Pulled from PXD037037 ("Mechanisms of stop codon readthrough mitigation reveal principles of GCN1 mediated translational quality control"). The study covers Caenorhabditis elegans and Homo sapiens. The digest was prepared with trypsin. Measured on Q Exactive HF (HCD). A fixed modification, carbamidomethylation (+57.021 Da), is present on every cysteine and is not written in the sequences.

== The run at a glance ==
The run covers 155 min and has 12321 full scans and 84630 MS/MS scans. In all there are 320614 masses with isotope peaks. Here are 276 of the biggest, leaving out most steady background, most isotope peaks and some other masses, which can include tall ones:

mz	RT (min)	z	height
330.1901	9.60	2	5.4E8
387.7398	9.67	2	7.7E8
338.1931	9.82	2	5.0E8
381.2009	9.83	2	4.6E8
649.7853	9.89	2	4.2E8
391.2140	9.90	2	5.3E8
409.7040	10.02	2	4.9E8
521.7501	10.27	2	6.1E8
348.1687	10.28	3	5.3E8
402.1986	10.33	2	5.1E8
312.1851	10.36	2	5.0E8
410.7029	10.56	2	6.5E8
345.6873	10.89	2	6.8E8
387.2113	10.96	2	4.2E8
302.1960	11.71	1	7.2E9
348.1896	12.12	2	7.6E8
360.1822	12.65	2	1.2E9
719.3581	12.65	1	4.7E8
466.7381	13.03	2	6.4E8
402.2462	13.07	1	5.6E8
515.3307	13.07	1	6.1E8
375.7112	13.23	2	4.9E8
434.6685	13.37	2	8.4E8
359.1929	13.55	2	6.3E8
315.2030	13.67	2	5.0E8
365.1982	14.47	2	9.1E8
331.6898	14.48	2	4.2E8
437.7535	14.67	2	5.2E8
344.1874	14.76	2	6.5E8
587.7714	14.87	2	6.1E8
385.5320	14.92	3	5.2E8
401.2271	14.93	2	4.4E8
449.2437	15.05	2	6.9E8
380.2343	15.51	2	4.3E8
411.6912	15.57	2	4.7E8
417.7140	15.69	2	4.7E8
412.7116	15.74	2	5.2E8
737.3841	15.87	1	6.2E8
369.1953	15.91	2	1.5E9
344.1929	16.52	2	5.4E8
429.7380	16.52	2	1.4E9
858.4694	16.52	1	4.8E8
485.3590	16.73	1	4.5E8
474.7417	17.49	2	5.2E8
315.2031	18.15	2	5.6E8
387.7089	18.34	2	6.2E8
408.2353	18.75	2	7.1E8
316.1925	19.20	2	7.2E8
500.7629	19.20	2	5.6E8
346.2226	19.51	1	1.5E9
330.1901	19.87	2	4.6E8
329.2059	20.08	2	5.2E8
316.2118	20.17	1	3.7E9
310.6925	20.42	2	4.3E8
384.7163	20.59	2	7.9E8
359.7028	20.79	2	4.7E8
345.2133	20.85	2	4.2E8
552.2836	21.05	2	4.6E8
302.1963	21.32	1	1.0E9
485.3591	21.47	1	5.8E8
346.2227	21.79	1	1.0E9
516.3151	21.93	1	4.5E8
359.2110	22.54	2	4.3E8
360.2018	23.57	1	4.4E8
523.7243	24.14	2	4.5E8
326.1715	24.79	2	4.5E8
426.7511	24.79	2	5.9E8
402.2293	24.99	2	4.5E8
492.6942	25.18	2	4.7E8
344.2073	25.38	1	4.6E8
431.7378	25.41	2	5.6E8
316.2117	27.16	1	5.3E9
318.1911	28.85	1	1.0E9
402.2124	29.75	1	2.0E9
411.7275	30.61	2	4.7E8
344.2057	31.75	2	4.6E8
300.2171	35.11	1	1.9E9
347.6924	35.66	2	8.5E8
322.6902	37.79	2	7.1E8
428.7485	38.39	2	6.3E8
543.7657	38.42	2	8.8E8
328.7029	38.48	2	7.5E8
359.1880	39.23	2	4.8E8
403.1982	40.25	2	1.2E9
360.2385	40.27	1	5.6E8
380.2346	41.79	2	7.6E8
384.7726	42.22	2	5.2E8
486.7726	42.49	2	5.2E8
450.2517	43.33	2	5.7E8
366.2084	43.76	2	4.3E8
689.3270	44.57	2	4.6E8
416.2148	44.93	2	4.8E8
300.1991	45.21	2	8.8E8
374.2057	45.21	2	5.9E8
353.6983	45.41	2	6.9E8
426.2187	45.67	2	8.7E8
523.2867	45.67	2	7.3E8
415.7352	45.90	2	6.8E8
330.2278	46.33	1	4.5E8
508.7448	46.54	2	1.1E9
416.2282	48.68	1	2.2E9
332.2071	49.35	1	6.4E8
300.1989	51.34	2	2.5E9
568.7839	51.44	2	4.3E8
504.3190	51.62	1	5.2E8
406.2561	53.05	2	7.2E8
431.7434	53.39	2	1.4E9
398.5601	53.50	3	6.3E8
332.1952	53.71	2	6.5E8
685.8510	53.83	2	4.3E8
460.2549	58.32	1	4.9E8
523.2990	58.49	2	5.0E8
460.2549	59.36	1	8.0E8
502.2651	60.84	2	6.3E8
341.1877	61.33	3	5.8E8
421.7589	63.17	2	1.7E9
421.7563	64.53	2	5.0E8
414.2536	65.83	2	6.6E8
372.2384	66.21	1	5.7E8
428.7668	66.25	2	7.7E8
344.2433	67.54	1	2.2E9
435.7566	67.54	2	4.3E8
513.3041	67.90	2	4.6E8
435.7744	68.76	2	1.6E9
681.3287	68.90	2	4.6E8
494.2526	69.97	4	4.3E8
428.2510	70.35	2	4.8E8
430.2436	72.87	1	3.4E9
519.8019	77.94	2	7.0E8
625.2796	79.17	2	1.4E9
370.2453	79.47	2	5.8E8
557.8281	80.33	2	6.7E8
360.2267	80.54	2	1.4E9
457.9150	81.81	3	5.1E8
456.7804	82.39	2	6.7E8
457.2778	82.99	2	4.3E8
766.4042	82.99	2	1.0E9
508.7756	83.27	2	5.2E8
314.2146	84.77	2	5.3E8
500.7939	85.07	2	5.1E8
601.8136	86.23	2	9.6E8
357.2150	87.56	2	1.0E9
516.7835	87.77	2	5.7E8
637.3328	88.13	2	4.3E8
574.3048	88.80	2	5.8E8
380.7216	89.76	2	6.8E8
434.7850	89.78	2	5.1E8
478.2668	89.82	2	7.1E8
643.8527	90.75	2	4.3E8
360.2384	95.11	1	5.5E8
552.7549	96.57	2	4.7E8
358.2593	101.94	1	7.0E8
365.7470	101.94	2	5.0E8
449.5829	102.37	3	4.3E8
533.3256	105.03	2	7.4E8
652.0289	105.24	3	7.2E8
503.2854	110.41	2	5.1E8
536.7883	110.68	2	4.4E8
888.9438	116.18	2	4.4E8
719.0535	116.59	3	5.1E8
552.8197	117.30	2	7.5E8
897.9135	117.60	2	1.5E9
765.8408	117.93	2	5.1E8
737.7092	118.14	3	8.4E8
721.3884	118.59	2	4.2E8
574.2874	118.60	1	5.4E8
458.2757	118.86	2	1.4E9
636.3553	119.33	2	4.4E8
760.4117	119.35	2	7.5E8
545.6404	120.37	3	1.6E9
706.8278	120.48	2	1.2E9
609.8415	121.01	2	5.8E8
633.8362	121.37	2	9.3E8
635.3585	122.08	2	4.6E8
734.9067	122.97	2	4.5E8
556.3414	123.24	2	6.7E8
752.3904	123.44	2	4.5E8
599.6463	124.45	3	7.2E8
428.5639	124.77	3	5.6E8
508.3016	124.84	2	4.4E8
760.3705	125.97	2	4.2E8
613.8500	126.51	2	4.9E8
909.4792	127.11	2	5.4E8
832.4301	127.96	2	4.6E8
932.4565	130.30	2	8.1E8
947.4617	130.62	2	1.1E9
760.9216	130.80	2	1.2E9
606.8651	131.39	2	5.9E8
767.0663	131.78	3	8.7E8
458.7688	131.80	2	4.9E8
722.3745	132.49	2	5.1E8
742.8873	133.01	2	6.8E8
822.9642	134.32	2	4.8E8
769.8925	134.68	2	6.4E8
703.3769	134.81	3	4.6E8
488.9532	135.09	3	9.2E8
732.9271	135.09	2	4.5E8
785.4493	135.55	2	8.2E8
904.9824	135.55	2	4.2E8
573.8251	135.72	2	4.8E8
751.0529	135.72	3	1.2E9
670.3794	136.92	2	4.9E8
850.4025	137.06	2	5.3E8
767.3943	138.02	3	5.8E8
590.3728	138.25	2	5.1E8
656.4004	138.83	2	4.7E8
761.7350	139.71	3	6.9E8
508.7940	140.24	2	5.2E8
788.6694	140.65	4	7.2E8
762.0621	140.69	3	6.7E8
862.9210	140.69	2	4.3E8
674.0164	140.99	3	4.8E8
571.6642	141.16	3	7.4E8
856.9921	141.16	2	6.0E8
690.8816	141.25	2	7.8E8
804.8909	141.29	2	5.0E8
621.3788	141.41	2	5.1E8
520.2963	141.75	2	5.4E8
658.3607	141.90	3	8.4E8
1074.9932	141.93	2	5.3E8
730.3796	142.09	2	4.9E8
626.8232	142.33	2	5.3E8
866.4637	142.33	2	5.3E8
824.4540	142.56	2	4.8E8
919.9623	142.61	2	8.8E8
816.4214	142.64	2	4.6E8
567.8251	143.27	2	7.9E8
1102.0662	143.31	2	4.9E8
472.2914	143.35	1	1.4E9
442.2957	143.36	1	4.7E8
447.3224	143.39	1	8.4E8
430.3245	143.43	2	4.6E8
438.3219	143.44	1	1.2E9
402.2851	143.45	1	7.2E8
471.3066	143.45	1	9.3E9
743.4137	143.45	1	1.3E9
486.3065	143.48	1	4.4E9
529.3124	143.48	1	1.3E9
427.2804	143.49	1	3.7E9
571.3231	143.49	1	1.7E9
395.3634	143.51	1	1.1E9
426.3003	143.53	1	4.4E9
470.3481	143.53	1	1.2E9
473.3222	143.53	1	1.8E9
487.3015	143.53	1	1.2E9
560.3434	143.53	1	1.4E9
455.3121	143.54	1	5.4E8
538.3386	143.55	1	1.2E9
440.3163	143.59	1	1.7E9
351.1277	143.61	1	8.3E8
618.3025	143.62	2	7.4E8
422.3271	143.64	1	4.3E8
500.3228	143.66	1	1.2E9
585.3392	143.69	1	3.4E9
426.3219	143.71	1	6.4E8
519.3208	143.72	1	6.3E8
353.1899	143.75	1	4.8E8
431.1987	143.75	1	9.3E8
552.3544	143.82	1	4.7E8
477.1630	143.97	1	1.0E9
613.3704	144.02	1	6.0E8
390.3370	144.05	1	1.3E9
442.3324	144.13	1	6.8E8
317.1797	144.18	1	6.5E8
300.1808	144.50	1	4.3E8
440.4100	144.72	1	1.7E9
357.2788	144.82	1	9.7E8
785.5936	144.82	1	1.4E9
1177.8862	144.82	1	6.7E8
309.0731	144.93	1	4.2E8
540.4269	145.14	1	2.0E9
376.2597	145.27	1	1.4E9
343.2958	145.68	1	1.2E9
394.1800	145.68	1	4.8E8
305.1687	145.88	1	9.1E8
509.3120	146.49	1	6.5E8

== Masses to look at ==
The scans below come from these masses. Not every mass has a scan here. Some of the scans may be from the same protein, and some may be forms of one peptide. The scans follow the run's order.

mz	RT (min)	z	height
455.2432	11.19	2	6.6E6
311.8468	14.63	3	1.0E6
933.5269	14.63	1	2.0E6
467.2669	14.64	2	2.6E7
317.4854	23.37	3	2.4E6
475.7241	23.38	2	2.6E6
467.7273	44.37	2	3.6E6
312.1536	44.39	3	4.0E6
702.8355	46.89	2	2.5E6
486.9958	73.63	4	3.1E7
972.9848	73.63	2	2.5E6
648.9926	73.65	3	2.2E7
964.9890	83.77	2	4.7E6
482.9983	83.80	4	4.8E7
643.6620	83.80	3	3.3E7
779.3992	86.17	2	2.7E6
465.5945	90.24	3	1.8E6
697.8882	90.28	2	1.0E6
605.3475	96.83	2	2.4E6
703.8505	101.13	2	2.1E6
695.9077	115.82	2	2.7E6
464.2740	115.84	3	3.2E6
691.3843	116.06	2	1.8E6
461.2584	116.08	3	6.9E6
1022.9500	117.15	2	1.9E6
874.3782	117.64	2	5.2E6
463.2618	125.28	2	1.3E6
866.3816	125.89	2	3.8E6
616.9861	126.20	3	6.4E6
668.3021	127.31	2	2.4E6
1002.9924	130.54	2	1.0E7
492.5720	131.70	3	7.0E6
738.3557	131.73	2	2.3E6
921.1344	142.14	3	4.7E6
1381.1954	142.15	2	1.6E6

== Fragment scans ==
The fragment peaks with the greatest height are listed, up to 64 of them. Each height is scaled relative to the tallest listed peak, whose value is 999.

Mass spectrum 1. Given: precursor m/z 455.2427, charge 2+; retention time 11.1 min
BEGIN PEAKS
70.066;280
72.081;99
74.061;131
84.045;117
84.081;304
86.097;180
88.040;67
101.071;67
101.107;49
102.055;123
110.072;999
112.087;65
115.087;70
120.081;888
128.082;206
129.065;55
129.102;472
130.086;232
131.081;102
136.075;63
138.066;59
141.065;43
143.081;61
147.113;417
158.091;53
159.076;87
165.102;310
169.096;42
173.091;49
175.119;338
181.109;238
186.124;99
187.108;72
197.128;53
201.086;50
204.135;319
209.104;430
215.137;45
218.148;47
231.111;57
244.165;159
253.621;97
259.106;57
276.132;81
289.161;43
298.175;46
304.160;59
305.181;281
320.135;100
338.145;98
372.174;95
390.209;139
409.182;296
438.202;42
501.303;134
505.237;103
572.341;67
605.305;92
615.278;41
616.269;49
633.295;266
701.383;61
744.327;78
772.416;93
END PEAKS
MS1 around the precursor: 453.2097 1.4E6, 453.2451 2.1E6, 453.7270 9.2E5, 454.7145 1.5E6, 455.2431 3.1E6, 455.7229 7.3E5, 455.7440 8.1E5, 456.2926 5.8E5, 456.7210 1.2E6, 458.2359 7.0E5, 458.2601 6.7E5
Interpreted peaks: 147.113 (y1 +K); 204.135 (y2 +G); 305.181 (y3 +T); 501.303 (y5 +PV); 572.341 (y6 +A); 701.383 (y7 +E); 772.416 (y8 +A); 209.104 (b2 +HA); 338.145 (b3 +E); 409.182 (b4 +A); 253.621 (b5++ +P); 605.305 (b6 +V); 129.102 (y1-H2O); 130.086 (y1-NH3); 186.124 (y2-H2O); 187.108 (y2-NH3); 320.135 (b3-H2O); 181.109 (a2); 131.081 (TG-CO internal); 141.065 (TG-H2O internal); 159.076 (TG internal); 169.096 (AP internal); 173.091 (AE-CO internal); 197.128 (PV internal); 201.086 (AE internal); 298.175 (PVT internal); 70.066 (Imm-P); 72.081 (Imm-V); 74.061 (Imm-T); 84.045 (Imm-E-H2O); 84.081 (Imm-K-NH3); 101.107 (Imm-K); 102.055 (Imm-E); 110.072 (Imm-H)
Proposed sequence: HAEAPVTGK - near certain, 99%
Source protein: Set1/Ash2 histone methyltransferase complex subunit ash-2 (ash-2, G5EFZ3)

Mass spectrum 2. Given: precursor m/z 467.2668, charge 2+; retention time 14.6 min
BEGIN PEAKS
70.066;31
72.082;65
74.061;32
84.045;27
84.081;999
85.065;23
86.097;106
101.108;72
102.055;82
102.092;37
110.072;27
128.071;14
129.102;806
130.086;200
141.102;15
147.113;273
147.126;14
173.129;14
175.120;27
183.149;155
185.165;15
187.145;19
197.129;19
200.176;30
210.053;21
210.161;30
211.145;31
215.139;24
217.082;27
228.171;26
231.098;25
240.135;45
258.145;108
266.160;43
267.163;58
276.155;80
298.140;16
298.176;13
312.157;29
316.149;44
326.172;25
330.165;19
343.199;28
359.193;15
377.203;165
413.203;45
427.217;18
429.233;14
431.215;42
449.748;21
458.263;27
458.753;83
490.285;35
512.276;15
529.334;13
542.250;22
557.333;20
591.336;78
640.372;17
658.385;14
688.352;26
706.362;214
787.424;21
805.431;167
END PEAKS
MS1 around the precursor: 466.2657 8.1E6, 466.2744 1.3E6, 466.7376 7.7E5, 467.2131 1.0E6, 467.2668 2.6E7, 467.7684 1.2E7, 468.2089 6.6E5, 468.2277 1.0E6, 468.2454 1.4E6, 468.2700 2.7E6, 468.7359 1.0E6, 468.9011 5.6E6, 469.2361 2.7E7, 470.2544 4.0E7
Interpreted peaks: 147.113 (y1 +K); 276.155 (y2 +E); 377.203 (y3 +T); 490.285 (y4 +L); 591.336 (y5 +T); 706.362 (y6 +D); 805.431 (y7 +V); 228.171 (b2 +KV); 343.199 (b3 +D); 557.333 (b5 +TL); 658.385 (b6 +T); 787.424 (b7 +E); 129.102 (y1-H2O); 130.086 (y1-NH3); 258.145 (y2-H2O); 359.193 (y3-H2O); 688.352 (y6-H2O); 210.161 (b2-H2O); 211.145 (b2-NH3); 326.172 (b3-NH3); 427.217 (b4-NH3); 640.372 (b6-H2O); 101.108 (a1); 200.176 (a2); 529.334 (a5); 458.263 (parent-H2O++); 458.753 (parent-NH3++); 187.145 (TL-CO internal); 197.129 (TL-H2O internal); 215.139 (TL internal); 217.082 (DT internal); 231.098 (TE internal); 298.140 (VDT-H2O internal); 312.157 (DTL-H2O internal); 316.149 (VDT internal); 330.165 (DTL internal); 429.233 (VDTL internal); 431.215 (DTLT internal); 72.082 (Imm-V); 74.061 (Imm-T); 84.045 (Imm-E-H2O); 84.081 (Imm-K-NH3); 86.097 (Imm-L/I); 102.055 (Imm-E)
Proposed sequence: KVDTLTEK - near certain, 99%
Source protein: Eukaryotic initiation factor 4A (inf-1, P27639)

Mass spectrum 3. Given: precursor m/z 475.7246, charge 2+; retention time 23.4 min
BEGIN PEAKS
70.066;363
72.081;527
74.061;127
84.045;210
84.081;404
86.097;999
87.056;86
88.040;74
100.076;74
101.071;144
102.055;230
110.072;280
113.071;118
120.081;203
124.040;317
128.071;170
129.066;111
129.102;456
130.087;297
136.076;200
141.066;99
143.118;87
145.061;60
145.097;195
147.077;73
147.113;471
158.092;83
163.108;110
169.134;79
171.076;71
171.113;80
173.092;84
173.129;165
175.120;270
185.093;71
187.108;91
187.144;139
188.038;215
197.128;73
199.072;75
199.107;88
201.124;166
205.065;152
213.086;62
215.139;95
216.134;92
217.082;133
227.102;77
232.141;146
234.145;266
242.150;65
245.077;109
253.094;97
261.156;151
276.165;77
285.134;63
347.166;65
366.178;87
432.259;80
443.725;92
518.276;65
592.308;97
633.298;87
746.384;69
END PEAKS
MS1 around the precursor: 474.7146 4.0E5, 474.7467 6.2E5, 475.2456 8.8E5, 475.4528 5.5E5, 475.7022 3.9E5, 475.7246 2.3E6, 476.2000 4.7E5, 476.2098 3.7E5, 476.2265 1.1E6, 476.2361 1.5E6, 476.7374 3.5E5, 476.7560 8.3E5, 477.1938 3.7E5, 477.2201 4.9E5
Interpreted peaks: 147.113 (y1 +K); 234.145 (y2 +S); 518.276 (y4 +HF); 633.298 (y5 +D); 746.384 (y6 +I); 205.065 (b2 +GM(+15.99)); 129.102 (y1-H2O); 130.087 (y1-NH3); 216.134 (y2-H2O); 141.066 (b2-CH4SO); 443.725 (parent-CH4SO++); 366.178 (IDH internal); 84.081 (Imm-K-NH3); 86.097 (Imm-L/I); 88.040 (Imm-D); 110.072 (Imm-H); 120.081 (Imm-F)
Proposed sequence: GM(+15.99)IDHFSK - near certain, 99%
Source protein: Peroxisomal catalase 1 (ctl-2, Q27487)

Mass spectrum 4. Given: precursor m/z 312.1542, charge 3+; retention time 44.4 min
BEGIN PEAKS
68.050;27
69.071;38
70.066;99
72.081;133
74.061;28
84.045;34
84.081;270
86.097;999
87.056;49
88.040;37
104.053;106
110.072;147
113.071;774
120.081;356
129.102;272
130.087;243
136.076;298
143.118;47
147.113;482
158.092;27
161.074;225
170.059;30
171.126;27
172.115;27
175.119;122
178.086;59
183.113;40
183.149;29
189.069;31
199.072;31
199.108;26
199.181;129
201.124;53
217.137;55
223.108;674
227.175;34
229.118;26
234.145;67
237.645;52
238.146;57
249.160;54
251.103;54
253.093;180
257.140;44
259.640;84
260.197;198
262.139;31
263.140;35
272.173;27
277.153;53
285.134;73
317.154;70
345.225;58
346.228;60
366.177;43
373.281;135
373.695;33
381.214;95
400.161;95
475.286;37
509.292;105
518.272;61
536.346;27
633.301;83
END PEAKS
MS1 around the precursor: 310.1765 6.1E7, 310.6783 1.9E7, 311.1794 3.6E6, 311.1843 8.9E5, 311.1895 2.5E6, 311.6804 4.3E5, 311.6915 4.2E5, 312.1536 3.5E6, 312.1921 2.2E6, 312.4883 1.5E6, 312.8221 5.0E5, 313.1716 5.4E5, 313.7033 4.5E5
Compared with scan 3, this peptide measures about 15.99 Da lighter. Shared peaks include that scan's y1, y2, y4 and y5. Moved by the same mass: scan 3's b2 to 189.069.
Interpreted peaks: 147.113 (y1 +K); 74.061 (y1++); 234.145 (y2 +S); 381.214 (y3 +F); 518.272 (y4 +H); 259.640 (y4++); 633.301 (y5 +D); 317.154 (y5++); 373.695 (y6++ +I); 189.069 (b2 +GM); 129.102 (y1-H2O); 130.087 (y1-NH3); 161.074 (a2); 366.177 (IDH internal); 400.161 (DHF internal); 84.081 (Imm-K-NH3); 86.097 (Imm-L/I); 88.040 (Imm-D); 104.053 (Imm-M); 110.072 (Imm-H); 120.081 (Imm-F)
Proposed sequence: GMIDHFSK - near certain, 99%
Source protein: Peroxisomal catalase 1 (ctl-2, Q27487)

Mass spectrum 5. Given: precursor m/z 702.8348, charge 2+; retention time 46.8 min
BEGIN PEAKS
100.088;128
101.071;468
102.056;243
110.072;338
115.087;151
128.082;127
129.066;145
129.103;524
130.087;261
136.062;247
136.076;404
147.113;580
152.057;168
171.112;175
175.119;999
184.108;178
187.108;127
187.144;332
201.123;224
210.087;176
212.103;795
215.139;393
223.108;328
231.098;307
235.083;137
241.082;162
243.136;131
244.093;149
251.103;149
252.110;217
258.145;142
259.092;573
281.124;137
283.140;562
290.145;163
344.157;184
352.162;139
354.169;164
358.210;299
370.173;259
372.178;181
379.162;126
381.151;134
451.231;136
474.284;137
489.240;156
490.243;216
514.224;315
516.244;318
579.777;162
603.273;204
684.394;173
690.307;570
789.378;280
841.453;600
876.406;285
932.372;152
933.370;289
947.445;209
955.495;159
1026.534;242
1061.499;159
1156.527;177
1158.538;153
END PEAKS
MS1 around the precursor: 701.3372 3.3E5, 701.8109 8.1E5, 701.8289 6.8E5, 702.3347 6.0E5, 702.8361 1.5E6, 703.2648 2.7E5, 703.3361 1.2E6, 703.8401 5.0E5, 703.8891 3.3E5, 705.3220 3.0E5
Interpreted peaks: no ion series assigned
Proposed sequence: unassigned

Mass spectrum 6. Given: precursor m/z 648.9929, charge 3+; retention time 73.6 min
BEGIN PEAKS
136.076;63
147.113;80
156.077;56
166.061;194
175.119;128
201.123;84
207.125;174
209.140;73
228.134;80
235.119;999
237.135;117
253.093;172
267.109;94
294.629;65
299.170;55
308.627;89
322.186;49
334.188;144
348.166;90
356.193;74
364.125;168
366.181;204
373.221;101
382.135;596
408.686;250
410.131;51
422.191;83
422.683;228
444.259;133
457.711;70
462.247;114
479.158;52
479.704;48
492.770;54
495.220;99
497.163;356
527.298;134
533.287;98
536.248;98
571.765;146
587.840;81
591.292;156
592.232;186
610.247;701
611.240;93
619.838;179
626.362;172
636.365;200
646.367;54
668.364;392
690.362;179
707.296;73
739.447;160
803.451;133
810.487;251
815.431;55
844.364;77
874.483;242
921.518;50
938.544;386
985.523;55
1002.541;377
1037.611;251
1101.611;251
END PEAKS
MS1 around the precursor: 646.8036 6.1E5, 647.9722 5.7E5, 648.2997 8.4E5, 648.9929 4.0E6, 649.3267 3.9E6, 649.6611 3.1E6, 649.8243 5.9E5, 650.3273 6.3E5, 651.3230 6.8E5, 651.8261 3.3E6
Interpreted peaks: 175.119 (y1 +R); 373.221 (y3 +PT); 444.259 (y4 +A); 591.292 (y5 +M(+15.99)); 690.362 (y6 +V); 803.451 (y7 +L); 874.483 (y8 +A); 1002.541 (y9 +Q); 1101.611 (y10 +V); 619.838 (y11++ +H); 668.364 (y12++ +P); 366.181 (b3 +IDH); 495.220 (b4 +E); 610.247 (b5 +D); 707.296 (b6 +P); 844.364 (b7 +H); 422.683 (b7++); 536.248 (b9++ +VQ); 571.765 (b10++ +A); 356.193 (y3-NH3); 527.298 (y5-CH4SO); 626.362 (y6-CH4SO); 739.447 (y7-CH4SO); 810.487 (y8-CH4SO); 938.544 (y9-CH4SO); 985.523 (y9-NH3); 492.770 (y9-H2O++); 1037.611 (y10-CH4SO); 587.840 (y11-CH4SO++); 636.365 (y12-CH4SO++); 348.166 (b3-H2O); 592.232 (b5-H2O); 201.123 (a2); 207.125 (PH-CO internal); 209.140 (HV-CO internal); 228.134 (VQ internal); 235.119 (PH internal); 237.135 (HV internal); 253.093 (DH internal); 267.109 (HE internal); 299.170 (VQA internal); 334.188 (PHV internal); 364.125 (DHE-H2O internal); 382.135 (DHE internal); 462.247 (PHVQ internal); 497.163 (DHED internal); 533.287 (PHVQA internal); 646.367 (PHVQAL internal)
Proposed sequence: IDHEDPHVQALVM(+15.99)APTR - near certain, 99%
Source protein: Eukaryotic initiation factor 4A (inf-1, P27639)

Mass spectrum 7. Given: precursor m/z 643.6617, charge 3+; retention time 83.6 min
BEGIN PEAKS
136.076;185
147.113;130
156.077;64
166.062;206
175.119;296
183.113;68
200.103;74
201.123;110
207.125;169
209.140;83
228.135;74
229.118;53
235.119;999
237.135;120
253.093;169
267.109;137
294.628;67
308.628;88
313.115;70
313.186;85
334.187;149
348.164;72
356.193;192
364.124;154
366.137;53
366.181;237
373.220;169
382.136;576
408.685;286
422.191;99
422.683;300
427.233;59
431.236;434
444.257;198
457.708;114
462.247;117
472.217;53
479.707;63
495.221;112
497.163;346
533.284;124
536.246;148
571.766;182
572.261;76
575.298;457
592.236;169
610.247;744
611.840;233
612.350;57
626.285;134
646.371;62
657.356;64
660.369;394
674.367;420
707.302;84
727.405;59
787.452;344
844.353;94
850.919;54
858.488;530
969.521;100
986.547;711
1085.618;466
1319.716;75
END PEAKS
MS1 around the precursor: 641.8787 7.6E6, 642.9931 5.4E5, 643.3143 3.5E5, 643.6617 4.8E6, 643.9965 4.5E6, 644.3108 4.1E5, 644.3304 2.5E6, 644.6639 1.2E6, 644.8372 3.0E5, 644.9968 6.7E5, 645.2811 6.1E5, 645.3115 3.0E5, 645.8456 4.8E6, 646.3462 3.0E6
Relative to scan 6, this peptide measures about 15.99 Da lighter. Recurring here: that scan's b6, b7, b7++, b9++, b10++, y1, y3 and y4. Moved by the same mass: scan 6's y5 to 575.298, y6 to 674.367, y7 to 787.452, y8 to 858.488, y9 to 986.547.
Interpreted peaks: 175.119 (y1 +R); 373.220 (y3 +PT); 444.257 (y4 +A); 575.298 (y5 +M); 674.367 (y6 +V); 787.452 (y7 +L); 858.488 (y8 +A); 986.547 (y9 +Q); 1085.618 (y10 +V); 611.840 (y11++ +H); 1319.716 (y12 +P); 660.369 (y12++); 229.118 (b2 +ID); 366.181 (b3 +H); 495.221 (b4 +E); 610.247 (b5 +D); 707.302 (b6 +P); 844.353 (b7 +H); 422.683 (b7++); 472.217 (b8++ +V); 536.246 (b9++ +Q); 571.766 (b10++ +A); 356.193 (y3-NH3); 427.233 (y4-NH3); 969.521 (y9-NH3); 348.164 (b3-H2O); 592.236 (b5-H2O); 201.123 (a2); 200.103 (QA internal); 207.125 (PH-CO internal); 209.140 (HV-CO internal); 228.135 (VQ internal); 235.119 (PH internal); 237.135 (HV internal); 253.093 (DH internal); 267.109 (HE internal); 313.186 (QAL internal); 334.187 (PHV internal); 364.124 (DHE-H2O internal); 382.136 (DHE internal); 462.247 (PHVQ internal); 497.163 (DHED internal); 533.284 (PHVQA internal); 646.371 (PHVQAL internal)
Proposed sequence: IDHEDPHVQALVMAPTR - near certain, 99%
Source protein: Eukaryotic initiation factor 4A (inf-1, P27639)

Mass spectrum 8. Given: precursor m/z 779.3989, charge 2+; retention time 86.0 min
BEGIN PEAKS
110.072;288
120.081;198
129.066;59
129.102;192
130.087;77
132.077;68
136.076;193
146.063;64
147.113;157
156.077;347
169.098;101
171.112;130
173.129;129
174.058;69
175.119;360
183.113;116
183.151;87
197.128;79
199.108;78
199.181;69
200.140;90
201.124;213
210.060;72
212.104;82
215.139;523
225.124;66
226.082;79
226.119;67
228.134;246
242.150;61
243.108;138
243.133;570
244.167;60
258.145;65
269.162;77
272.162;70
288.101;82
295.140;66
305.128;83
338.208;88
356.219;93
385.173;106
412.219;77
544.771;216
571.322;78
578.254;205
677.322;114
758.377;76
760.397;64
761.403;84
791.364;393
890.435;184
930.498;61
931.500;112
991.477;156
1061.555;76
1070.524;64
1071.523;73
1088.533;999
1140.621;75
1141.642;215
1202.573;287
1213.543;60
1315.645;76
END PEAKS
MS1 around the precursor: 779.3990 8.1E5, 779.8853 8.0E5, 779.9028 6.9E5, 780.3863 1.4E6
Interpreted peaks: 175.119 (y1 +R); 578.254 (y5); 677.322 (y6 +V); 791.364 (y7 +N); 890.435 (y8 +V); 991.477 (y9 +T); 1088.533 (y10 +P); 544.771 (y10++); 1202.573 (y11 +N); 243.133 (b2 +EL); 356.219 (b3 +L); 1070.524 (y10-H2O); 225.124 (b2-H2O); 338.208 (b3-H2O); 215.139 (a2); 171.112 (PT-CO internal); 173.129 (TV-CO internal); 183.113 (TV-H2O internal); 199.108 (PT internal); 200.140 (LN-CO internal); 201.124 (TV internal); 212.104 (NP internal); 228.134 (LN internal); 412.219 (NPTV internal); 1071.523 (y10-H2O isotope)
Proposed sequence: ELLNPTVNVSSNDR - near certain, 99%
Source protein: Set1/Ash2 histone methyltransferase complex subunit ash-2 (ash-2, G5EFZ3)

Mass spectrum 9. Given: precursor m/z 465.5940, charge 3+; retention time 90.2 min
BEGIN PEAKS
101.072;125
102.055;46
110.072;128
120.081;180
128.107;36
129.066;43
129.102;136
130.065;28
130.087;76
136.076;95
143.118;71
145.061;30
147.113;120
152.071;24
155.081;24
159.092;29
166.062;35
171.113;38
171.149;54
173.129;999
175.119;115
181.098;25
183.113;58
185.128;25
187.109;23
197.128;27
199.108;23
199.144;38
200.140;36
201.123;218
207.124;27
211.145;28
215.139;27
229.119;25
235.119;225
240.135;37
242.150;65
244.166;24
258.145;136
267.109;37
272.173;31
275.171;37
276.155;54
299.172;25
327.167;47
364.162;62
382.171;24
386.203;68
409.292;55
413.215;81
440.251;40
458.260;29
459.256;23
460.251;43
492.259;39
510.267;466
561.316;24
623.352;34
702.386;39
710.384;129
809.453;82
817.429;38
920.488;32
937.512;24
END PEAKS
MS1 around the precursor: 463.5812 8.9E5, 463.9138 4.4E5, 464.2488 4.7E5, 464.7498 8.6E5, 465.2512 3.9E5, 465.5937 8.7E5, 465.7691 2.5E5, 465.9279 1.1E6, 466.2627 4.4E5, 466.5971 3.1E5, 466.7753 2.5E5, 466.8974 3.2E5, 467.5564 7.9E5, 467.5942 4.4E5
Interpreted peaks: 147.113 (y1 +K); 276.155 (y2 +E); 413.215 (y3 +H); 510.267 (y4 +P); 623.352 (y5 +I); 710.384 (y6 +S); 809.453 (y7 +V); 937.512 (y8 +Q); 201.123 (b2 +SL); 458.260 (b5 +SGL); 129.102 (y1-H2O); 130.087 (y1-NH3); 258.145 (y2-H2O); 492.259 (y4-H2O); 920.488 (y8-NH3); 460.251 (y8-H2O++); 183.113 (b2-H2O); 327.167 (b4-H2O); 440.251 (b5-H2O); 173.129 (a2); 143.118 (GL-CO internal); 145.061 (SG internal); 171.113 (GL internal); 187.109 (VS internal); 207.124 (PH-CO internal); 211.145 (IP internal); 235.119 (PH internal); 242.150 (LQ internal); 267.109 (HE internal); 299.172 (GLQ internal); 364.162 (PHE internal); 386.203 (SGLQ internal); 101.072 (Imm-Q); 102.055 (Imm-E); 110.072 (Imm-H)
Proposed sequence: SLSGLQVSIPHEK - near certain, 99%
Source protein: Methyl-CpG binding protein 2/3 C-terminal domain-containing protein (mbd-2, G5ECR1)

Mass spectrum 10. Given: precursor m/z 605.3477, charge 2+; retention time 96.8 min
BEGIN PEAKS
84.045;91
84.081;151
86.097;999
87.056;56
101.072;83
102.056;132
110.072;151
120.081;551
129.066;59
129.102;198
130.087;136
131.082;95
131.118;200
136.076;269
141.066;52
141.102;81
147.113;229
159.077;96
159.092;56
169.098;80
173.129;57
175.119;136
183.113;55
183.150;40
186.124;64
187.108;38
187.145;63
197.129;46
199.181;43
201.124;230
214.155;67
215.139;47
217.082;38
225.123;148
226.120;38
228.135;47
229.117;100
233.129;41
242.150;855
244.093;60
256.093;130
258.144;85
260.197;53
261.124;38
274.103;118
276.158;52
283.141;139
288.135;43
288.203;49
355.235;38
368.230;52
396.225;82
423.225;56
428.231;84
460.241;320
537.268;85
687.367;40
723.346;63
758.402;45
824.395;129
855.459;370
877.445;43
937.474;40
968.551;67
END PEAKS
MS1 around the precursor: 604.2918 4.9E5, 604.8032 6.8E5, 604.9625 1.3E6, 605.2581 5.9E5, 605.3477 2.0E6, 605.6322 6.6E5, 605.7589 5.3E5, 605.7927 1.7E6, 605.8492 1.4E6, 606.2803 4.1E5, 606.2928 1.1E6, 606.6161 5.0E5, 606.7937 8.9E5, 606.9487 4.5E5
Interpreted peaks: 147.113 (y1 +K); 276.158 (y2 +E); 460.241 (y4 +PS); 687.367 (y6 +NL); 758.402 (y7 +A); 855.459 (y8 +P); 428.231 (y8++); 968.551 (y9 +I); 242.150 (b2 +LQ); 355.235 (b3 +I); 129.102 (y1-H2O); 130.087 (y1-NH3); 258.144 (y2-H2O); 225.123 (b2-NH3); 214.155 (a2); 141.102 (PA-CO internal); 169.098 (PA internal); 217.082 (SE internal); 228.135 (NL internal); 283.141 (PAN internal); 396.225 (IPAN internal); 84.045 (Imm-E-H2O); 84.081 (Imm-K-NH3); 86.097 (Imm-L/I); 87.056 (Imm-N); 101.072 (Imm-Q); 102.056 (Imm-E)
Proposed sequence: LQIPANLPSEK - near certain, 99%
Source protein: Set1/Ash2 histone methyltransferase complex subunit ash-2 (ash-2, G5EFZ3)
Apparently also in the isolation window: ASDITWNFEK (2+), giving 159.077 (b2); 274.103 (b3); 423.225 (y3); 537.268 (y4); 723.346 (y5); 824.395 (y6); 937.474 (y7)

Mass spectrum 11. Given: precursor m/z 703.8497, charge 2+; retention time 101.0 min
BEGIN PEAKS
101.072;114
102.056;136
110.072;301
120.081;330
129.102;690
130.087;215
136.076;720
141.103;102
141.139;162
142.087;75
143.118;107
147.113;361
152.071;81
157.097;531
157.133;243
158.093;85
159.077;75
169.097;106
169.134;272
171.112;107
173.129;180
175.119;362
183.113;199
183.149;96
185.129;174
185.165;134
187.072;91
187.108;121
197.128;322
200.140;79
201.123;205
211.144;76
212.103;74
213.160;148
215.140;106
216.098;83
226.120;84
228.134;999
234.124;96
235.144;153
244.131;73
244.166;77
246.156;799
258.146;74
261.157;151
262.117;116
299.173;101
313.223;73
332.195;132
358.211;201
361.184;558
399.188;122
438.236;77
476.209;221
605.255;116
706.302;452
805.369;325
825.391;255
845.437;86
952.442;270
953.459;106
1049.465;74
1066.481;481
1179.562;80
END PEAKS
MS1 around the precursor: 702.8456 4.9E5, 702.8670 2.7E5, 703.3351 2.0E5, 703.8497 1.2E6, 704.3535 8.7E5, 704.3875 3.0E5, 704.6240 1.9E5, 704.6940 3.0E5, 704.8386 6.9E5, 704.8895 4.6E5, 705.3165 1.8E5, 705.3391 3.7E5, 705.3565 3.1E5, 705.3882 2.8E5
Interpreted peaks: 175.119 (y1 +R); 246.156 (y2 +A); 361.184 (y3 +D); 476.209 (y4 +N(+0.98)); 605.255 (y5 +E); 706.302 (y6 +T); 805.369 (y7 +V); 952.442 (y8 +F); 1066.481 (y9 +N); 1179.562 (y10 +I); 157.097 (b2 +GV); 228.134 (b3 +A); 158.093 (y1-NH3); 438.236 (b5-NH3); 129.102 (a2); 200.140 (a3); 143.118 (VA-CO internal); 157.133 (AI-CO internal); 159.077 (DA-CO internal); 171.112 (VA internal); 173.129 (VT-CO internal); 183.113 (VT-H2O internal); 185.129 (AI internal); 187.072 (DA internal); 201.123 (VT internal); 234.124 (NF-CO internal); 262.117 (NF internal); 299.173 (AIN internal); 102.056 (Imm-E); 120.081 (Imm-F)
Proposed sequence: GVAINFVTEN(+0.98)DAR - near certain, 99%
Source protein: Eukaryotic initiation factor 4A (inf-1, P27639)

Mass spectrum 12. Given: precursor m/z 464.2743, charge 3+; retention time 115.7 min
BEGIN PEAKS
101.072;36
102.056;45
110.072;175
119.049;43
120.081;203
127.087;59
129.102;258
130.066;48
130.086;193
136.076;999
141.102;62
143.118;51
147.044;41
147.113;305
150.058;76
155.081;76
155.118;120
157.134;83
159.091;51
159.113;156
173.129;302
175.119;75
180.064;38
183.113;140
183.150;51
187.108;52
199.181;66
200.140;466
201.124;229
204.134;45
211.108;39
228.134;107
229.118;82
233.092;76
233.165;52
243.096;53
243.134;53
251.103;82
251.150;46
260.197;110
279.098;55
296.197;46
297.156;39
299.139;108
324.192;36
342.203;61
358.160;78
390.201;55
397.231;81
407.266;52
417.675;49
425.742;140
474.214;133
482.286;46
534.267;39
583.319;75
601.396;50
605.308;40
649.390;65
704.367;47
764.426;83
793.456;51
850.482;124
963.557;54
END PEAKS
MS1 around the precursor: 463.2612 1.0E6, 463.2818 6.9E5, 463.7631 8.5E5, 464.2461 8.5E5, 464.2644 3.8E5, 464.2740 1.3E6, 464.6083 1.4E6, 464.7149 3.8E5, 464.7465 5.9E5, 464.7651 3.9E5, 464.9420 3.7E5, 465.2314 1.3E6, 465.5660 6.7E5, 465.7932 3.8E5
Interpreted peaks: 147.113 (y1 +K); 159.113 (y3++ +AV); 583.319 (y5 +HE); 793.456 (y7 +PL); 397.231 (y7++); 850.482 (y8 +G); 425.742 (y8++); 963.557 (y9 +L); 482.286 (y9++); 228.134 (b2 +NL); 129.102 (y1-H2O); 130.086 (y1-NH3); 211.108 (b2-NH3); 297.156 (b3-H2O); 200.140 (a2); 102.056 (Imm-E); 110.072 (Imm-H)
Proposed sequence: NLSLLGPLHEAVK - near certain, 99%
Source protein: Set1/Ash2 histone methyltransferase complex subunit ash-2 (ash-2, G5EFZ3)

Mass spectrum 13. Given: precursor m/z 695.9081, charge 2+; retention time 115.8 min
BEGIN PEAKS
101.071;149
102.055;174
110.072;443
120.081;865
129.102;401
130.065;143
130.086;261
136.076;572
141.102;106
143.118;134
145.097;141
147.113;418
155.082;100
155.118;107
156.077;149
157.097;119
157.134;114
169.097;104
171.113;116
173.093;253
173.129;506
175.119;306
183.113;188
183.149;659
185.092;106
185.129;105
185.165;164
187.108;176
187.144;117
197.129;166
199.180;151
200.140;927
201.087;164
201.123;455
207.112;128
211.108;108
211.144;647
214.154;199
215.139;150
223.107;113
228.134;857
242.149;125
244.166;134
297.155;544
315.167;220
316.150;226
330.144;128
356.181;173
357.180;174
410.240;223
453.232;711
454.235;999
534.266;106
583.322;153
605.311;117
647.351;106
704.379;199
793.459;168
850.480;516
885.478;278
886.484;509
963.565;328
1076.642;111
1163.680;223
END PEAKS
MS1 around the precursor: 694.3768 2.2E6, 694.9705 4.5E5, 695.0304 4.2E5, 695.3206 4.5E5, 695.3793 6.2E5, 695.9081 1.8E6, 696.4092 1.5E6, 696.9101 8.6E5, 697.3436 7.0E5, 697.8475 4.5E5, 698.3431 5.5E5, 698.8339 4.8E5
The same neutral mass as scan 12, in a different charge state and at about the same time. Shared peaks include that scan's b2, y1, y5, y7, y8 and y9.
Interpreted peaks: 147.113 (y1 +K); 583.322 (y5); 793.459 (y7 +PL); 850.480 (y8 +G); 963.565 (y9 +L); 1076.642 (y10 +L); 1163.680 (y11 +S); 228.134 (b2 +NL); 315.167 (b3 +S); 129.102 (y1-H2O); 130.086 (y1-NH3); 211.108 (b2-NH3); 297.155 (b3-H2O); 410.240 (b4-H2O); 200.140 (a2); 647.351 (PLHEAV internal); 102.055 (Imm-E); 110.072 (Imm-H)
Proposed sequence: NLSLLGPLHEAVK - near certain, 99%
Source protein: Set1/Ash2 histone methyltransferase complex subunit ash-2 (ash-2, G5EFZ3)

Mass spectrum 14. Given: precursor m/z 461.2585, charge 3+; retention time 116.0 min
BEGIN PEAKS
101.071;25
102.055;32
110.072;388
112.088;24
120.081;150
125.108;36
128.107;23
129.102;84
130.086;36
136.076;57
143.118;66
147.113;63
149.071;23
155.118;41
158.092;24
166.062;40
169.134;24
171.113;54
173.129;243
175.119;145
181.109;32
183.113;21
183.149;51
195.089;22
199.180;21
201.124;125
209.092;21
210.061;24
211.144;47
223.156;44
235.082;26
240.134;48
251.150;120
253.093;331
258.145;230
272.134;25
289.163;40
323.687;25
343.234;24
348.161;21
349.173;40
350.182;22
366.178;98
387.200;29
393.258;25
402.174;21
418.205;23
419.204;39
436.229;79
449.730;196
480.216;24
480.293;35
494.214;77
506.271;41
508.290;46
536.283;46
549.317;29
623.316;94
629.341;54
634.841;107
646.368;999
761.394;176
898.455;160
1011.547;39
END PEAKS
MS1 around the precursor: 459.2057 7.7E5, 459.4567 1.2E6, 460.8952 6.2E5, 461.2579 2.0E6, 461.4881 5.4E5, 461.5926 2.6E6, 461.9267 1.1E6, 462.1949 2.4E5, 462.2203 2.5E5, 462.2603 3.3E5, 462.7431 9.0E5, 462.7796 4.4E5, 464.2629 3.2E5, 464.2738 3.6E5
Interpreted peaks: 175.119 (y1 +R); 289.163 (y2 +N); 436.229 (y3 +F); 549.317 (y4 +L); 646.368 (y5 +P); 323.687 (y5++); 761.394 (y6 +D); 898.455 (y7 +H); 449.730 (y7++); 1011.547 (y8 +L); 506.271 (y8++); 634.841 (y11++ +SGL); 201.124 (b2 +LS); 258.145 (b3 +G); 158.092 (y1-NH3); 272.134 (y2-NH3); 419.204 (y3-NH3); 629.341 (y5-NH3); 183.113 (b2-H2O); 240.134 (b3-H2O); 173.129 (a2); 143.118 (GL-CO internal); 171.113 (GL internal); 183.149 (PL-CO internal); 211.144 (PL internal); 223.156 (LH-CO internal); 251.150 (LH internal); 253.093 (HD internal); 366.178 (LHD internal); 110.072 (Imm-H); 112.088 (Imm-R-NH3); 120.081 (Imm-F)
Proposed sequence: LSGLLHDPLFNR - near certain, 99%
Source protein: Fatty acyl-CoA reductase (fard-1, Q9TZL9)

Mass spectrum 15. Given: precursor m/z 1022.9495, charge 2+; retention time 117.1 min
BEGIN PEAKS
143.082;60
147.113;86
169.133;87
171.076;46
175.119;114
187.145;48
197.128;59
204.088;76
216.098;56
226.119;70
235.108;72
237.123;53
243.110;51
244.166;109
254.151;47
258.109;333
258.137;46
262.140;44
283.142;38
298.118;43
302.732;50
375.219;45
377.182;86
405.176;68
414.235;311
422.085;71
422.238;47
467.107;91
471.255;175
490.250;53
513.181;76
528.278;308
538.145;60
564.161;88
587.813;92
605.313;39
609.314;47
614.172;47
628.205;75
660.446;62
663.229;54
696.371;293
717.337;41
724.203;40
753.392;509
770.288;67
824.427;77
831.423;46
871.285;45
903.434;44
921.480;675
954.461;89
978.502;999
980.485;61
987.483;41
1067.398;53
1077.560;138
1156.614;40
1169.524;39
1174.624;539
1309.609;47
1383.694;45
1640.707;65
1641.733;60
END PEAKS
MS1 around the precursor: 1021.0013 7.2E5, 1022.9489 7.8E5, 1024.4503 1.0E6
Interpreted peaks: no ion series assigned
Proposed sequence: not identified

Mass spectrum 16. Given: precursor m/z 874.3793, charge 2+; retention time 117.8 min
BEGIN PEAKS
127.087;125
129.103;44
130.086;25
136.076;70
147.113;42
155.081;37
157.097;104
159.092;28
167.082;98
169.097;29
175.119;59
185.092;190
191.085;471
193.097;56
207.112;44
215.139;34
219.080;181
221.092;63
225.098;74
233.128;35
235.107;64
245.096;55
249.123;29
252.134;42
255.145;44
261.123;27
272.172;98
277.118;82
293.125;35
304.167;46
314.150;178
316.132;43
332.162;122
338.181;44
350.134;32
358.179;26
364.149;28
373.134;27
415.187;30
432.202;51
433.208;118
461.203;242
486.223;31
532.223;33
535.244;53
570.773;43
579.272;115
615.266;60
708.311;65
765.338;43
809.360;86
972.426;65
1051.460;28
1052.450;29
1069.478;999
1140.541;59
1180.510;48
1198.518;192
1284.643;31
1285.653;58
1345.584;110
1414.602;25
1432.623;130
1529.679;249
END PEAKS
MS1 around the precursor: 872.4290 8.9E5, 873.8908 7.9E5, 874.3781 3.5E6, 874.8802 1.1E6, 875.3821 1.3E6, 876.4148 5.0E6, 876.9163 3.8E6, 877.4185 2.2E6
Interpreted peaks: 175.119 (y1 +R); 272.172 (y2 +P); 432.202 (y3 +C); 579.272 (y4 +F); 708.311 (y5 +E); 809.360 (y6 +T); 972.426 (y7 +Y); 1069.478 (y8 +P); 535.244 (y8++); 1198.518 (y9 +E); 1345.584 (y10 +F); 1432.623 (y11 +S); 1529.679 (y12 +P); 765.338 (y12++); 219.080 (b2 +M(+15.99)A); 316.132 (b3 +P); 255.145 (y2-NH3); 1051.460 (y8-H2O); 1052.450 (y8-NH3); 1180.510 (y9-H2O); 1414.602 (y11-H2O); 155.081 (b2-CH4SO); 252.134 (b3-CH4SO); 532.223 (b5-H2O); 191.085 (a2); 157.097 (PS-CO internal); 167.082 (PS-H2O internal); 169.097 (AP internal); 185.092 (PS internal); 207.112 (SF-CO internal); 233.128 (PY-CO internal); 235.107 (SF internal); 249.123 (FE-CO internal); 261.123 (PY internal); 277.118 (FE internal); 314.150 (PSF-H2O internal); 332.162 (PSF internal); 364.149 (SFE internal); 461.203 (PSFE internal); 136.076 (Imm-Y)
Proposed sequence: M(+15.99)APSFEPYTEFCPR - near certain, 99%
Source protein: LITAF domain-containing protein (CELE_Y37D8A.6, Q9XWW3)

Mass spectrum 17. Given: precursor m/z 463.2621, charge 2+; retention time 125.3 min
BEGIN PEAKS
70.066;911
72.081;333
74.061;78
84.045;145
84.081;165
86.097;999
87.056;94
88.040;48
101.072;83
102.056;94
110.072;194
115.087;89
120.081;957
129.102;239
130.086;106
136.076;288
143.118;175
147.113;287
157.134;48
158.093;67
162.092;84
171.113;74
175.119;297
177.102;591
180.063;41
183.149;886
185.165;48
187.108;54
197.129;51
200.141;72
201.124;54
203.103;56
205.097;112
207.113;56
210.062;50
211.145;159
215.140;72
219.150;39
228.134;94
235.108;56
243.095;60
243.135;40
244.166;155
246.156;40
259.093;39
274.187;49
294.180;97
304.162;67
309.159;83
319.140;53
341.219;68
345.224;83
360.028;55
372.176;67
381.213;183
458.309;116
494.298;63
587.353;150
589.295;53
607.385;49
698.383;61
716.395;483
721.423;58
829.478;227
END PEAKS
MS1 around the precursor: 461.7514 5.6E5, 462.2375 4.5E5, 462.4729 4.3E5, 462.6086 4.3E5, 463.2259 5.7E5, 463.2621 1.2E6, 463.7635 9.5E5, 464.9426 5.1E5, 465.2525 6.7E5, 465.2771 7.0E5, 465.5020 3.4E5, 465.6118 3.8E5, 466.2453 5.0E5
Interpreted peaks: 147.113 (y1 +K); 294.180 (y2 +F); 381.213 (y3 +S); 494.298 (y4 +I); 607.385 (y5 +L); 721.423 (y6 +N); 205.097 (b2 +GF); 319.140 (b3 +N); 129.102 (y1-H2O); 130.086 (y1-NH3); 177.102 (a2); 341.219 (NLI internal); 84.081 (Imm-K-NH3); 86.097 (Imm-L/I); 87.056 (Imm-N); 120.081 (Imm-F)
Proposed sequence: GFNLISFK - near certain, 99%
Source protein: Set1/Ash2 histone methyltransferase complex subunit ash-2 (ash-2, G5EFZ3)

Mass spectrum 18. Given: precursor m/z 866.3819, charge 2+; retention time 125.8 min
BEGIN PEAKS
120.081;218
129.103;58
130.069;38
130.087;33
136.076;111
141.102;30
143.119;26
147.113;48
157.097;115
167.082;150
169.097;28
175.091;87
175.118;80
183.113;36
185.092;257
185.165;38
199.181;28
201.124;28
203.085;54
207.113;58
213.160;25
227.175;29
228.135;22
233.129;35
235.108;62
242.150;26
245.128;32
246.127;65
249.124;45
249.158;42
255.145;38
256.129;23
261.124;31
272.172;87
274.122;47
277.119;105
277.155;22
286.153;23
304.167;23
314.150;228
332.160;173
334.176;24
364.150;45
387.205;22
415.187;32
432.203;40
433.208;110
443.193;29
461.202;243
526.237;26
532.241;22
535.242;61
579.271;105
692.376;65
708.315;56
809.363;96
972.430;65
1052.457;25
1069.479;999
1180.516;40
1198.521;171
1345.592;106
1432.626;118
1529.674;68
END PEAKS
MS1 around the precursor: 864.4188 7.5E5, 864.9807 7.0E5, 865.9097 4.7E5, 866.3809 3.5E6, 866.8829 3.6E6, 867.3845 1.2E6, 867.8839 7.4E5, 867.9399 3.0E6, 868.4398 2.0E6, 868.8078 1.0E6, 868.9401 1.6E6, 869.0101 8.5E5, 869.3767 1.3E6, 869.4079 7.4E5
Relative to scan 16, the neutral mass is about 15.99 Da lighter. The peaks in common include scan 16's y6, y7, y8, y8++, y9, y10, y11 and y12. Moved by the same mass: that scan's b2 to 203.085.
Interpreted peaks: 175.118 (y1 +R); 272.172 (y2 +P); 432.203 (y3 +C); 579.271 (y4 +F); 708.315 (y5 +E); 809.363 (y6 +T); 972.430 (y7 +Y); 1069.479 (y8 +P); 535.242 (y8++); 1198.521 (y9 +E); 1345.592 (y10 +F); 1432.626 (y11 +S); 1529.674 (y12 +P); 203.085 (b2 +MA); 255.145 (y2-NH3); 1052.457 (y8-NH3); 526.237 (y8-H2O++); 1180.516 (y9-H2O); 175.091 (a2); 141.102 (AP-CO internal); 157.097 (PS-CO internal); 167.082 (PS-H2O internal); 169.097 (AP internal); 185.092 (PS internal); 207.113 (SF-CO internal); 233.129 (PY-CO internal); 235.108 (SF internal); 249.124 (FE-CO internal); 256.129 (APS internal); 261.124 (PY internal); 277.119 (FE internal); 314.150 (PSF-H2O internal); 332.160 (PSF internal); 364.150 (SFE internal); 461.202 (PSFE internal); 120.081 (Imm-F); 136.076 (Imm-Y)
Proposed sequence: MAPSFEPYTEFCPR - near certain, 99%
Source protein: LITAF domain-containing protein (CELE_Y37D8A.6, Q9XWW3)

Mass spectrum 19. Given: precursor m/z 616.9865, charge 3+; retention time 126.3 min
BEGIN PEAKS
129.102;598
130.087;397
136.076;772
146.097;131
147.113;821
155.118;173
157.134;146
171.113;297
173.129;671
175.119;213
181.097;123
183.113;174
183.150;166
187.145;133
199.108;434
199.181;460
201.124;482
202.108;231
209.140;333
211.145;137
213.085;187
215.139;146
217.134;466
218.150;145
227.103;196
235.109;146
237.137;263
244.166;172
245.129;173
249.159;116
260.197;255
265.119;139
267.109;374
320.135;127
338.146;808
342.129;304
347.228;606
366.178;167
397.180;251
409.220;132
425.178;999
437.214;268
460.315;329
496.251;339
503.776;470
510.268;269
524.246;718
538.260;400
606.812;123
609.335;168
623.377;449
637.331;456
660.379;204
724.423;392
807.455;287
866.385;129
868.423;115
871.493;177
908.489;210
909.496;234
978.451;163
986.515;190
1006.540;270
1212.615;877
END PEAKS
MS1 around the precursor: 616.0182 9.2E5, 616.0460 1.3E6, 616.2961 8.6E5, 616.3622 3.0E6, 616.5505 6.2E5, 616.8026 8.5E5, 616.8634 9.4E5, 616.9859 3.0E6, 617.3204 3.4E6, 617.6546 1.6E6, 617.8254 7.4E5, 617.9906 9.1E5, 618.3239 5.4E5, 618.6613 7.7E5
Interpreted peaks: 147.113 (y1 +K); 260.197 (y2 +L); 347.228 (y3 +S); 460.315 (y4 +L); 623.377 (y5 +Y); 724.423 (y6 +T); 871.493 (y7 +F); 986.515 (y8 +D); 1212.615 (y10 +PE); 606.812 (y10++); 868.423 (y15++); 201.124 (b2 +LS); 538.260 (b5 +AEH); 637.331 (b6 +V); 978.451 (b9 +PED); 129.102 (y1-H2O); 130.087 (y1-NH3); 183.113 (b2-H2O); 173.129 (a2); 244.166 (a3); 510.268 (a5); 609.335 (a6); 320.135 (AEH-H2O internal); 338.146 (AEH internal); 342.129 (PED internal); 366.178 (EHV internal); 425.178 (SAEH internal); 437.214 (AEHV internal); 136.076 (Imm-Y)
Proposed sequence: LSAEHVPEDFTYLSLK - near certain, 99%
Source protein: Set1/Ash2 histone methyltransferase complex subunit ash-2 (ash-2, G5EFZ3)

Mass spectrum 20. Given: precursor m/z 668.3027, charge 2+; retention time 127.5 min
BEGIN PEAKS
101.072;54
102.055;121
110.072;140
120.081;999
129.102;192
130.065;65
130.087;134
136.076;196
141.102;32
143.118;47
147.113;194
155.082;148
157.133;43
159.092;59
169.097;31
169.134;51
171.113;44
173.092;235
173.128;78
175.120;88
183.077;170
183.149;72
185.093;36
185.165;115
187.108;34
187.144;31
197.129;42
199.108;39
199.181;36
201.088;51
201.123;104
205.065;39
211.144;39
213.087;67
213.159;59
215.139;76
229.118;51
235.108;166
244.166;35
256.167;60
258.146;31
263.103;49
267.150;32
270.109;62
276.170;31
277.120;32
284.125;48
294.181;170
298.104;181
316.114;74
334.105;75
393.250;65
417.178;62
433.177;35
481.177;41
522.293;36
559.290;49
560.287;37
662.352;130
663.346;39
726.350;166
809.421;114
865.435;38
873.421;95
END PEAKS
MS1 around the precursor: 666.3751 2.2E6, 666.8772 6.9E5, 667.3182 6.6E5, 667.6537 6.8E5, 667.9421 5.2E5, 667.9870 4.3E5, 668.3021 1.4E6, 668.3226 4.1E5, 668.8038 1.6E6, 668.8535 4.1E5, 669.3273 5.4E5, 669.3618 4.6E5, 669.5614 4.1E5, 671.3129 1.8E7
Interpreted peaks: 147.113 (y1 +K); 294.181 (y2 +F); 393.250 (y3 +V); 522.293 (y4 +E); 726.350 (y6 +GM(+15.99)); 873.421 (y7 +F); 201.088 (b2 +EA); 316.114 (b3 +D); 129.102 (y1-H2O); 130.087 (y1-NH3); 276.170 (y2-H2O); 662.352 (y6-CH4SO); 809.421 (y7-CH4SO); 183.077 (b2-H2O); 298.104 (b3-H2O); 102.055 (a1); 173.092 (a2); 201.123 (EV-CO internal); 205.065 (GM(+15.99) internal); 229.118 (EV internal); 235.108 (DF-CO internal); 263.103 (DF internal); 334.105 (GM(+15.99)E internal); 433.177 (GM(+15.99)EV internal); 481.177 (FGM(+15.99)E internal); 120.081 (Imm-F)
Proposed sequence: EADFFGM(+15.99)EVFK - near certain, 99%
Source protein: BTB domain-containing protein (CELE_F46G10.1, Q20476)

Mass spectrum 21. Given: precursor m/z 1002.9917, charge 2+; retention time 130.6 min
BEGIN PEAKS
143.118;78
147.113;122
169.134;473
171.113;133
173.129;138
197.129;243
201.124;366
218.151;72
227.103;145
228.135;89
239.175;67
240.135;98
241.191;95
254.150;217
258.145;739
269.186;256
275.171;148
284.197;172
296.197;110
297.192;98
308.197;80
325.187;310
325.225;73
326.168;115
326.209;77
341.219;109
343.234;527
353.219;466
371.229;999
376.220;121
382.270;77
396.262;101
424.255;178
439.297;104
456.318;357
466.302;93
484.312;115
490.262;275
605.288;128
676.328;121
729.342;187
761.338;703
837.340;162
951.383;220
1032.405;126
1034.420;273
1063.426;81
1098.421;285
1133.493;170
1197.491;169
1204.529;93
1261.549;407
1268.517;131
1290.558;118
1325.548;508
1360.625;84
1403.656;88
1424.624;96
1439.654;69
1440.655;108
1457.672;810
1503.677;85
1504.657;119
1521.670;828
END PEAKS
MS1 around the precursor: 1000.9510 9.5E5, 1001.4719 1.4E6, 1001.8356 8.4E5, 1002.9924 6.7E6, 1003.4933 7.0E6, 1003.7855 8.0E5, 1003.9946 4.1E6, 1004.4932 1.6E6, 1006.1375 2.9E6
Interpreted peaks: no ion series assigned
Proposed sequence: unknown

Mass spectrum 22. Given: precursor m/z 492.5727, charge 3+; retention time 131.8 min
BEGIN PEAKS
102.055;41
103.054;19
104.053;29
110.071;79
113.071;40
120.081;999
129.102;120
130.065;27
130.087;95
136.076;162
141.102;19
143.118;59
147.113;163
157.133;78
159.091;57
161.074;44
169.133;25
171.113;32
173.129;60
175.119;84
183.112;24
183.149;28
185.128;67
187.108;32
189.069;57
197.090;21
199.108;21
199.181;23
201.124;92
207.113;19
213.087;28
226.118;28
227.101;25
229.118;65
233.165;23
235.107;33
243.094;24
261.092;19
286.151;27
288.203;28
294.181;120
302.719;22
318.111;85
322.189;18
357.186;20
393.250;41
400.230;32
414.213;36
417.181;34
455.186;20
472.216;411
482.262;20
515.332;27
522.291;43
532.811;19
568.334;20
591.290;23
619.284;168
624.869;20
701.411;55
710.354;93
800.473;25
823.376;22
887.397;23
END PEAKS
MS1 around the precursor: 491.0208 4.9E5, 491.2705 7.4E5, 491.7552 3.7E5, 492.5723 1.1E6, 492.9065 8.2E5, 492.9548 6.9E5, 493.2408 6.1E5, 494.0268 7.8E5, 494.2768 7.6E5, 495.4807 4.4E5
Relative to scan 20, the neutral mass is about 140.11 Da heavier. Recurring here: scan 20's y1, y2, y3 and y4.
Interpreted peaks: 147.113 (y1 +K); 294.181 (y2 +F); 393.250 (y3 +V); 522.291 (y4 +E); 710.354 (y6 +GM); 286.151 (b2 +RE); 357.186 (b3 +A); 472.216 (b4 +D); 619.284 (b5 +F); 823.376 (b7 +FG); 129.102 (y1-H2O); 130.087 (y1-NH3); 455.186 (b4-NH3); 591.290 (a5); 161.074 (GM-CO internal); 189.069 (GM internal); 201.124 (EV-CO internal); 229.118 (EV internal); 261.092 (ME internal); 318.111 (GME internal); 417.181 (GMEV internal); 102.055 (Imm-E); 104.053 (Imm-M); 120.081 (Imm-F)
Proposed sequence: READFFGMEVFK - near certain, 99%
Source protein: BTB domain-containing protein (CELE_F46G10.1, Q20476)

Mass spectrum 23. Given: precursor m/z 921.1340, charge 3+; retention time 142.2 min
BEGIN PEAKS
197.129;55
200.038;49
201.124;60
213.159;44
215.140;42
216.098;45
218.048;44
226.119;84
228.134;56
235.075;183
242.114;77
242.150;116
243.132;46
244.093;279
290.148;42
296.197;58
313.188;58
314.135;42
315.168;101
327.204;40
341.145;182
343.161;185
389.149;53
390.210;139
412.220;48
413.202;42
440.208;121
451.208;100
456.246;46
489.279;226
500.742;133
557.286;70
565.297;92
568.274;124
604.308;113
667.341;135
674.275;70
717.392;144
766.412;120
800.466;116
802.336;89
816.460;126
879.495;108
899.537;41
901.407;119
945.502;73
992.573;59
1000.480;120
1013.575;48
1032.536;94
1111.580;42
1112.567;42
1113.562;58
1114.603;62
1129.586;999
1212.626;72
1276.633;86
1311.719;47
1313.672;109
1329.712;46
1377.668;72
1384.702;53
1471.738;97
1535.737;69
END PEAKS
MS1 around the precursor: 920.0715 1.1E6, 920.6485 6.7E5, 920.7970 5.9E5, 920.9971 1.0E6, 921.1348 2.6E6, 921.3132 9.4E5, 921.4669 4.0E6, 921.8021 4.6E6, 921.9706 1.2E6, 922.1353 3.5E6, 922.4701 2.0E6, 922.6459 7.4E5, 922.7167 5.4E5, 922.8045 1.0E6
Interpreted peaks: 390.210 (y3 +TNR); 489.279 (y4 +V); 604.308 (y5 +D); 717.392 (y6 +L); 816.460 (y7 +V); 945.502 (y8 +E); 1032.536 (y9 +S); 1129.586 (y10 +P); 565.297 (y10++); 1276.633 (y11 +M(+15.99)); 1377.668 (y12 +T); 1535.737 (y14 +SA); 235.075 (b2 +SM(+15.99)); 674.275 (b6); 802.336 (b7 +Q); 901.407 (b8 +V); 1000.480 (b9 +V); 1113.562 (b10 +L); 1313.672 (b12 +LS); 1384.702 (b13 +A); 1111.580 (y10-H2O); 1112.567 (y10-NH3); 1212.626 (y11-CH4SO); 1471.738 (y14-CH4SO); 201.124 (LS internal); 213.159 (VL internal); 216.098 (TN internal); 226.119 (PQ internal); 228.134 (VQ internal); 244.093 (QD internal); 314.135 (PSE internal); 315.168 (VTN internal); 327.204 (VQV internal); 341.145 (PQD internal); 343.161 (QDV internal); 413.202 (PSEV internal); 568.274 (PQDVQ internal); 667.341 (PQDVQV internal)
Proposed sequence: SM(+15.99)PQDVQVVLLSATM(+15.99)PSEVLDVTNR - near certain, 99%
Source protein: Eukaryotic initiation factor 4A (inf-1, P27639)

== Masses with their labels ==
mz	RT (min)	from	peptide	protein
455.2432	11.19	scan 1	HAEAPVTGK	ash-2
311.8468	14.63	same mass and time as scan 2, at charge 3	KVDTLTEK	inf-1
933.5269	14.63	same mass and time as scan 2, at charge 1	KVDTLTEK	inf-1
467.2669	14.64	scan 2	KVDTLTEK	inf-1
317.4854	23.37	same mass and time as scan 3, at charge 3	GM(+15.99)IDHFSK	ctl-2
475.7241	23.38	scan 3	GM(+15.99)IDHFSK	ctl-2
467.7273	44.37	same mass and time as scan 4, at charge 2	GMIDHFSK	ctl-2
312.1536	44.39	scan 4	GMIDHFSK	ctl-2
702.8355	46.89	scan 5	unlabelled	-
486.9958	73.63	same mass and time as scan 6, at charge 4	IDHEDPHVQALVM(+15.99)APTR	inf-1
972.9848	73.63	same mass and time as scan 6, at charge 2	IDHEDPHVQALVM(+15.99)APTR	inf-1
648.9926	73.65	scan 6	IDHEDPHVQALVM(+15.99)APTR	inf-1
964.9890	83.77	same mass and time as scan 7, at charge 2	IDHEDPHVQALVMAPTR	inf-1
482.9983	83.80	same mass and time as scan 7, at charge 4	IDHEDPHVQALVMAPTR	inf-1
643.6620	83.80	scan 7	IDHEDPHVQALVMAPTR	inf-1
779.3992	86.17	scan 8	ELLNPTVNVSSNDR	ash-2
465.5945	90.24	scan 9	SLSGLQVSIPHEK	mbd-2
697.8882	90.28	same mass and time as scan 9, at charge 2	SLSGLQVSIPHEK	mbd-2
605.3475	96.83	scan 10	LQIPANLPSEK	ash-2
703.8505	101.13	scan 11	GVAINFVTEN(+0.98)DAR	inf-1
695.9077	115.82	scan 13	NLSLLGPLHEAVK	ash-2
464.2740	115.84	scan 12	NLSLLGPLHEAVK	ash-2
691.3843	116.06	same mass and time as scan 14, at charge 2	LSGLLHDPLFNR	fard-1
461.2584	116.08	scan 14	LSGLLHDPLFNR	fard-1
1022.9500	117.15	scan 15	unlabelled	-
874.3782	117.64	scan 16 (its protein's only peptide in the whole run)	M(+15.99)APSFEPYTEFCPR	LITAF domain-containing protein (Q9XWW3) (rests on one peptide)
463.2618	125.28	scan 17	GFNLISFK	ash-2
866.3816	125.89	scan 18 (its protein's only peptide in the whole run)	MAPSFEPYTEFCPR	LITAF domain-containing protein (Q9XWW3) (rests on one peptide)
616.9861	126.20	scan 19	LSAEHVPEDFTYLSLK	ash-2
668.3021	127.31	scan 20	EADFFGM(+15.99)EVFK	BTB domain-containing protein (Q20476)
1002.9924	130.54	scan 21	unlabelled	-
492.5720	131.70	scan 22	READFFGMEVFK	BTB domain-containing protein (Q20476)
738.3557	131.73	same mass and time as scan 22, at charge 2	READFFGMEVFK	BTB domain-containing protein (Q20476)
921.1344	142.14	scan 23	SM(+15.99)PQDVQVVLLSATM(+15.99)PSEVLDVTNR	inf-1
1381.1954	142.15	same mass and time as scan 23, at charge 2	SM(+15.99)PQDVQVVLLSATM(+15.99)PSEVLDVTNR	inf-1

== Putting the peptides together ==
- Scans 1, 8, 10, 12, 13, 17 and 19: 6 peptides of Set1/Ash2 histone methyltransferase complex subunit ash-2 (ash-2, G5EFZ3). These scans cover residues 109-124, 178-190, 225-233, 295-308, 417-427 and 435-442 of its 570 residues.
- Scans 2, 6, 7, 11 and 23: 4 peptides of Eukaryotic initiation factor 4A (inf-1, P27639). These scans cover residues 91-107, 198-222, 280-287 and 366-378 of its 402 residues.
- Scans 20 and 22: 2 peptides of BTB domain-containing protein (CELE_F46G10.1, Q20476). These scans cover residues 124-135 of its 178 residues.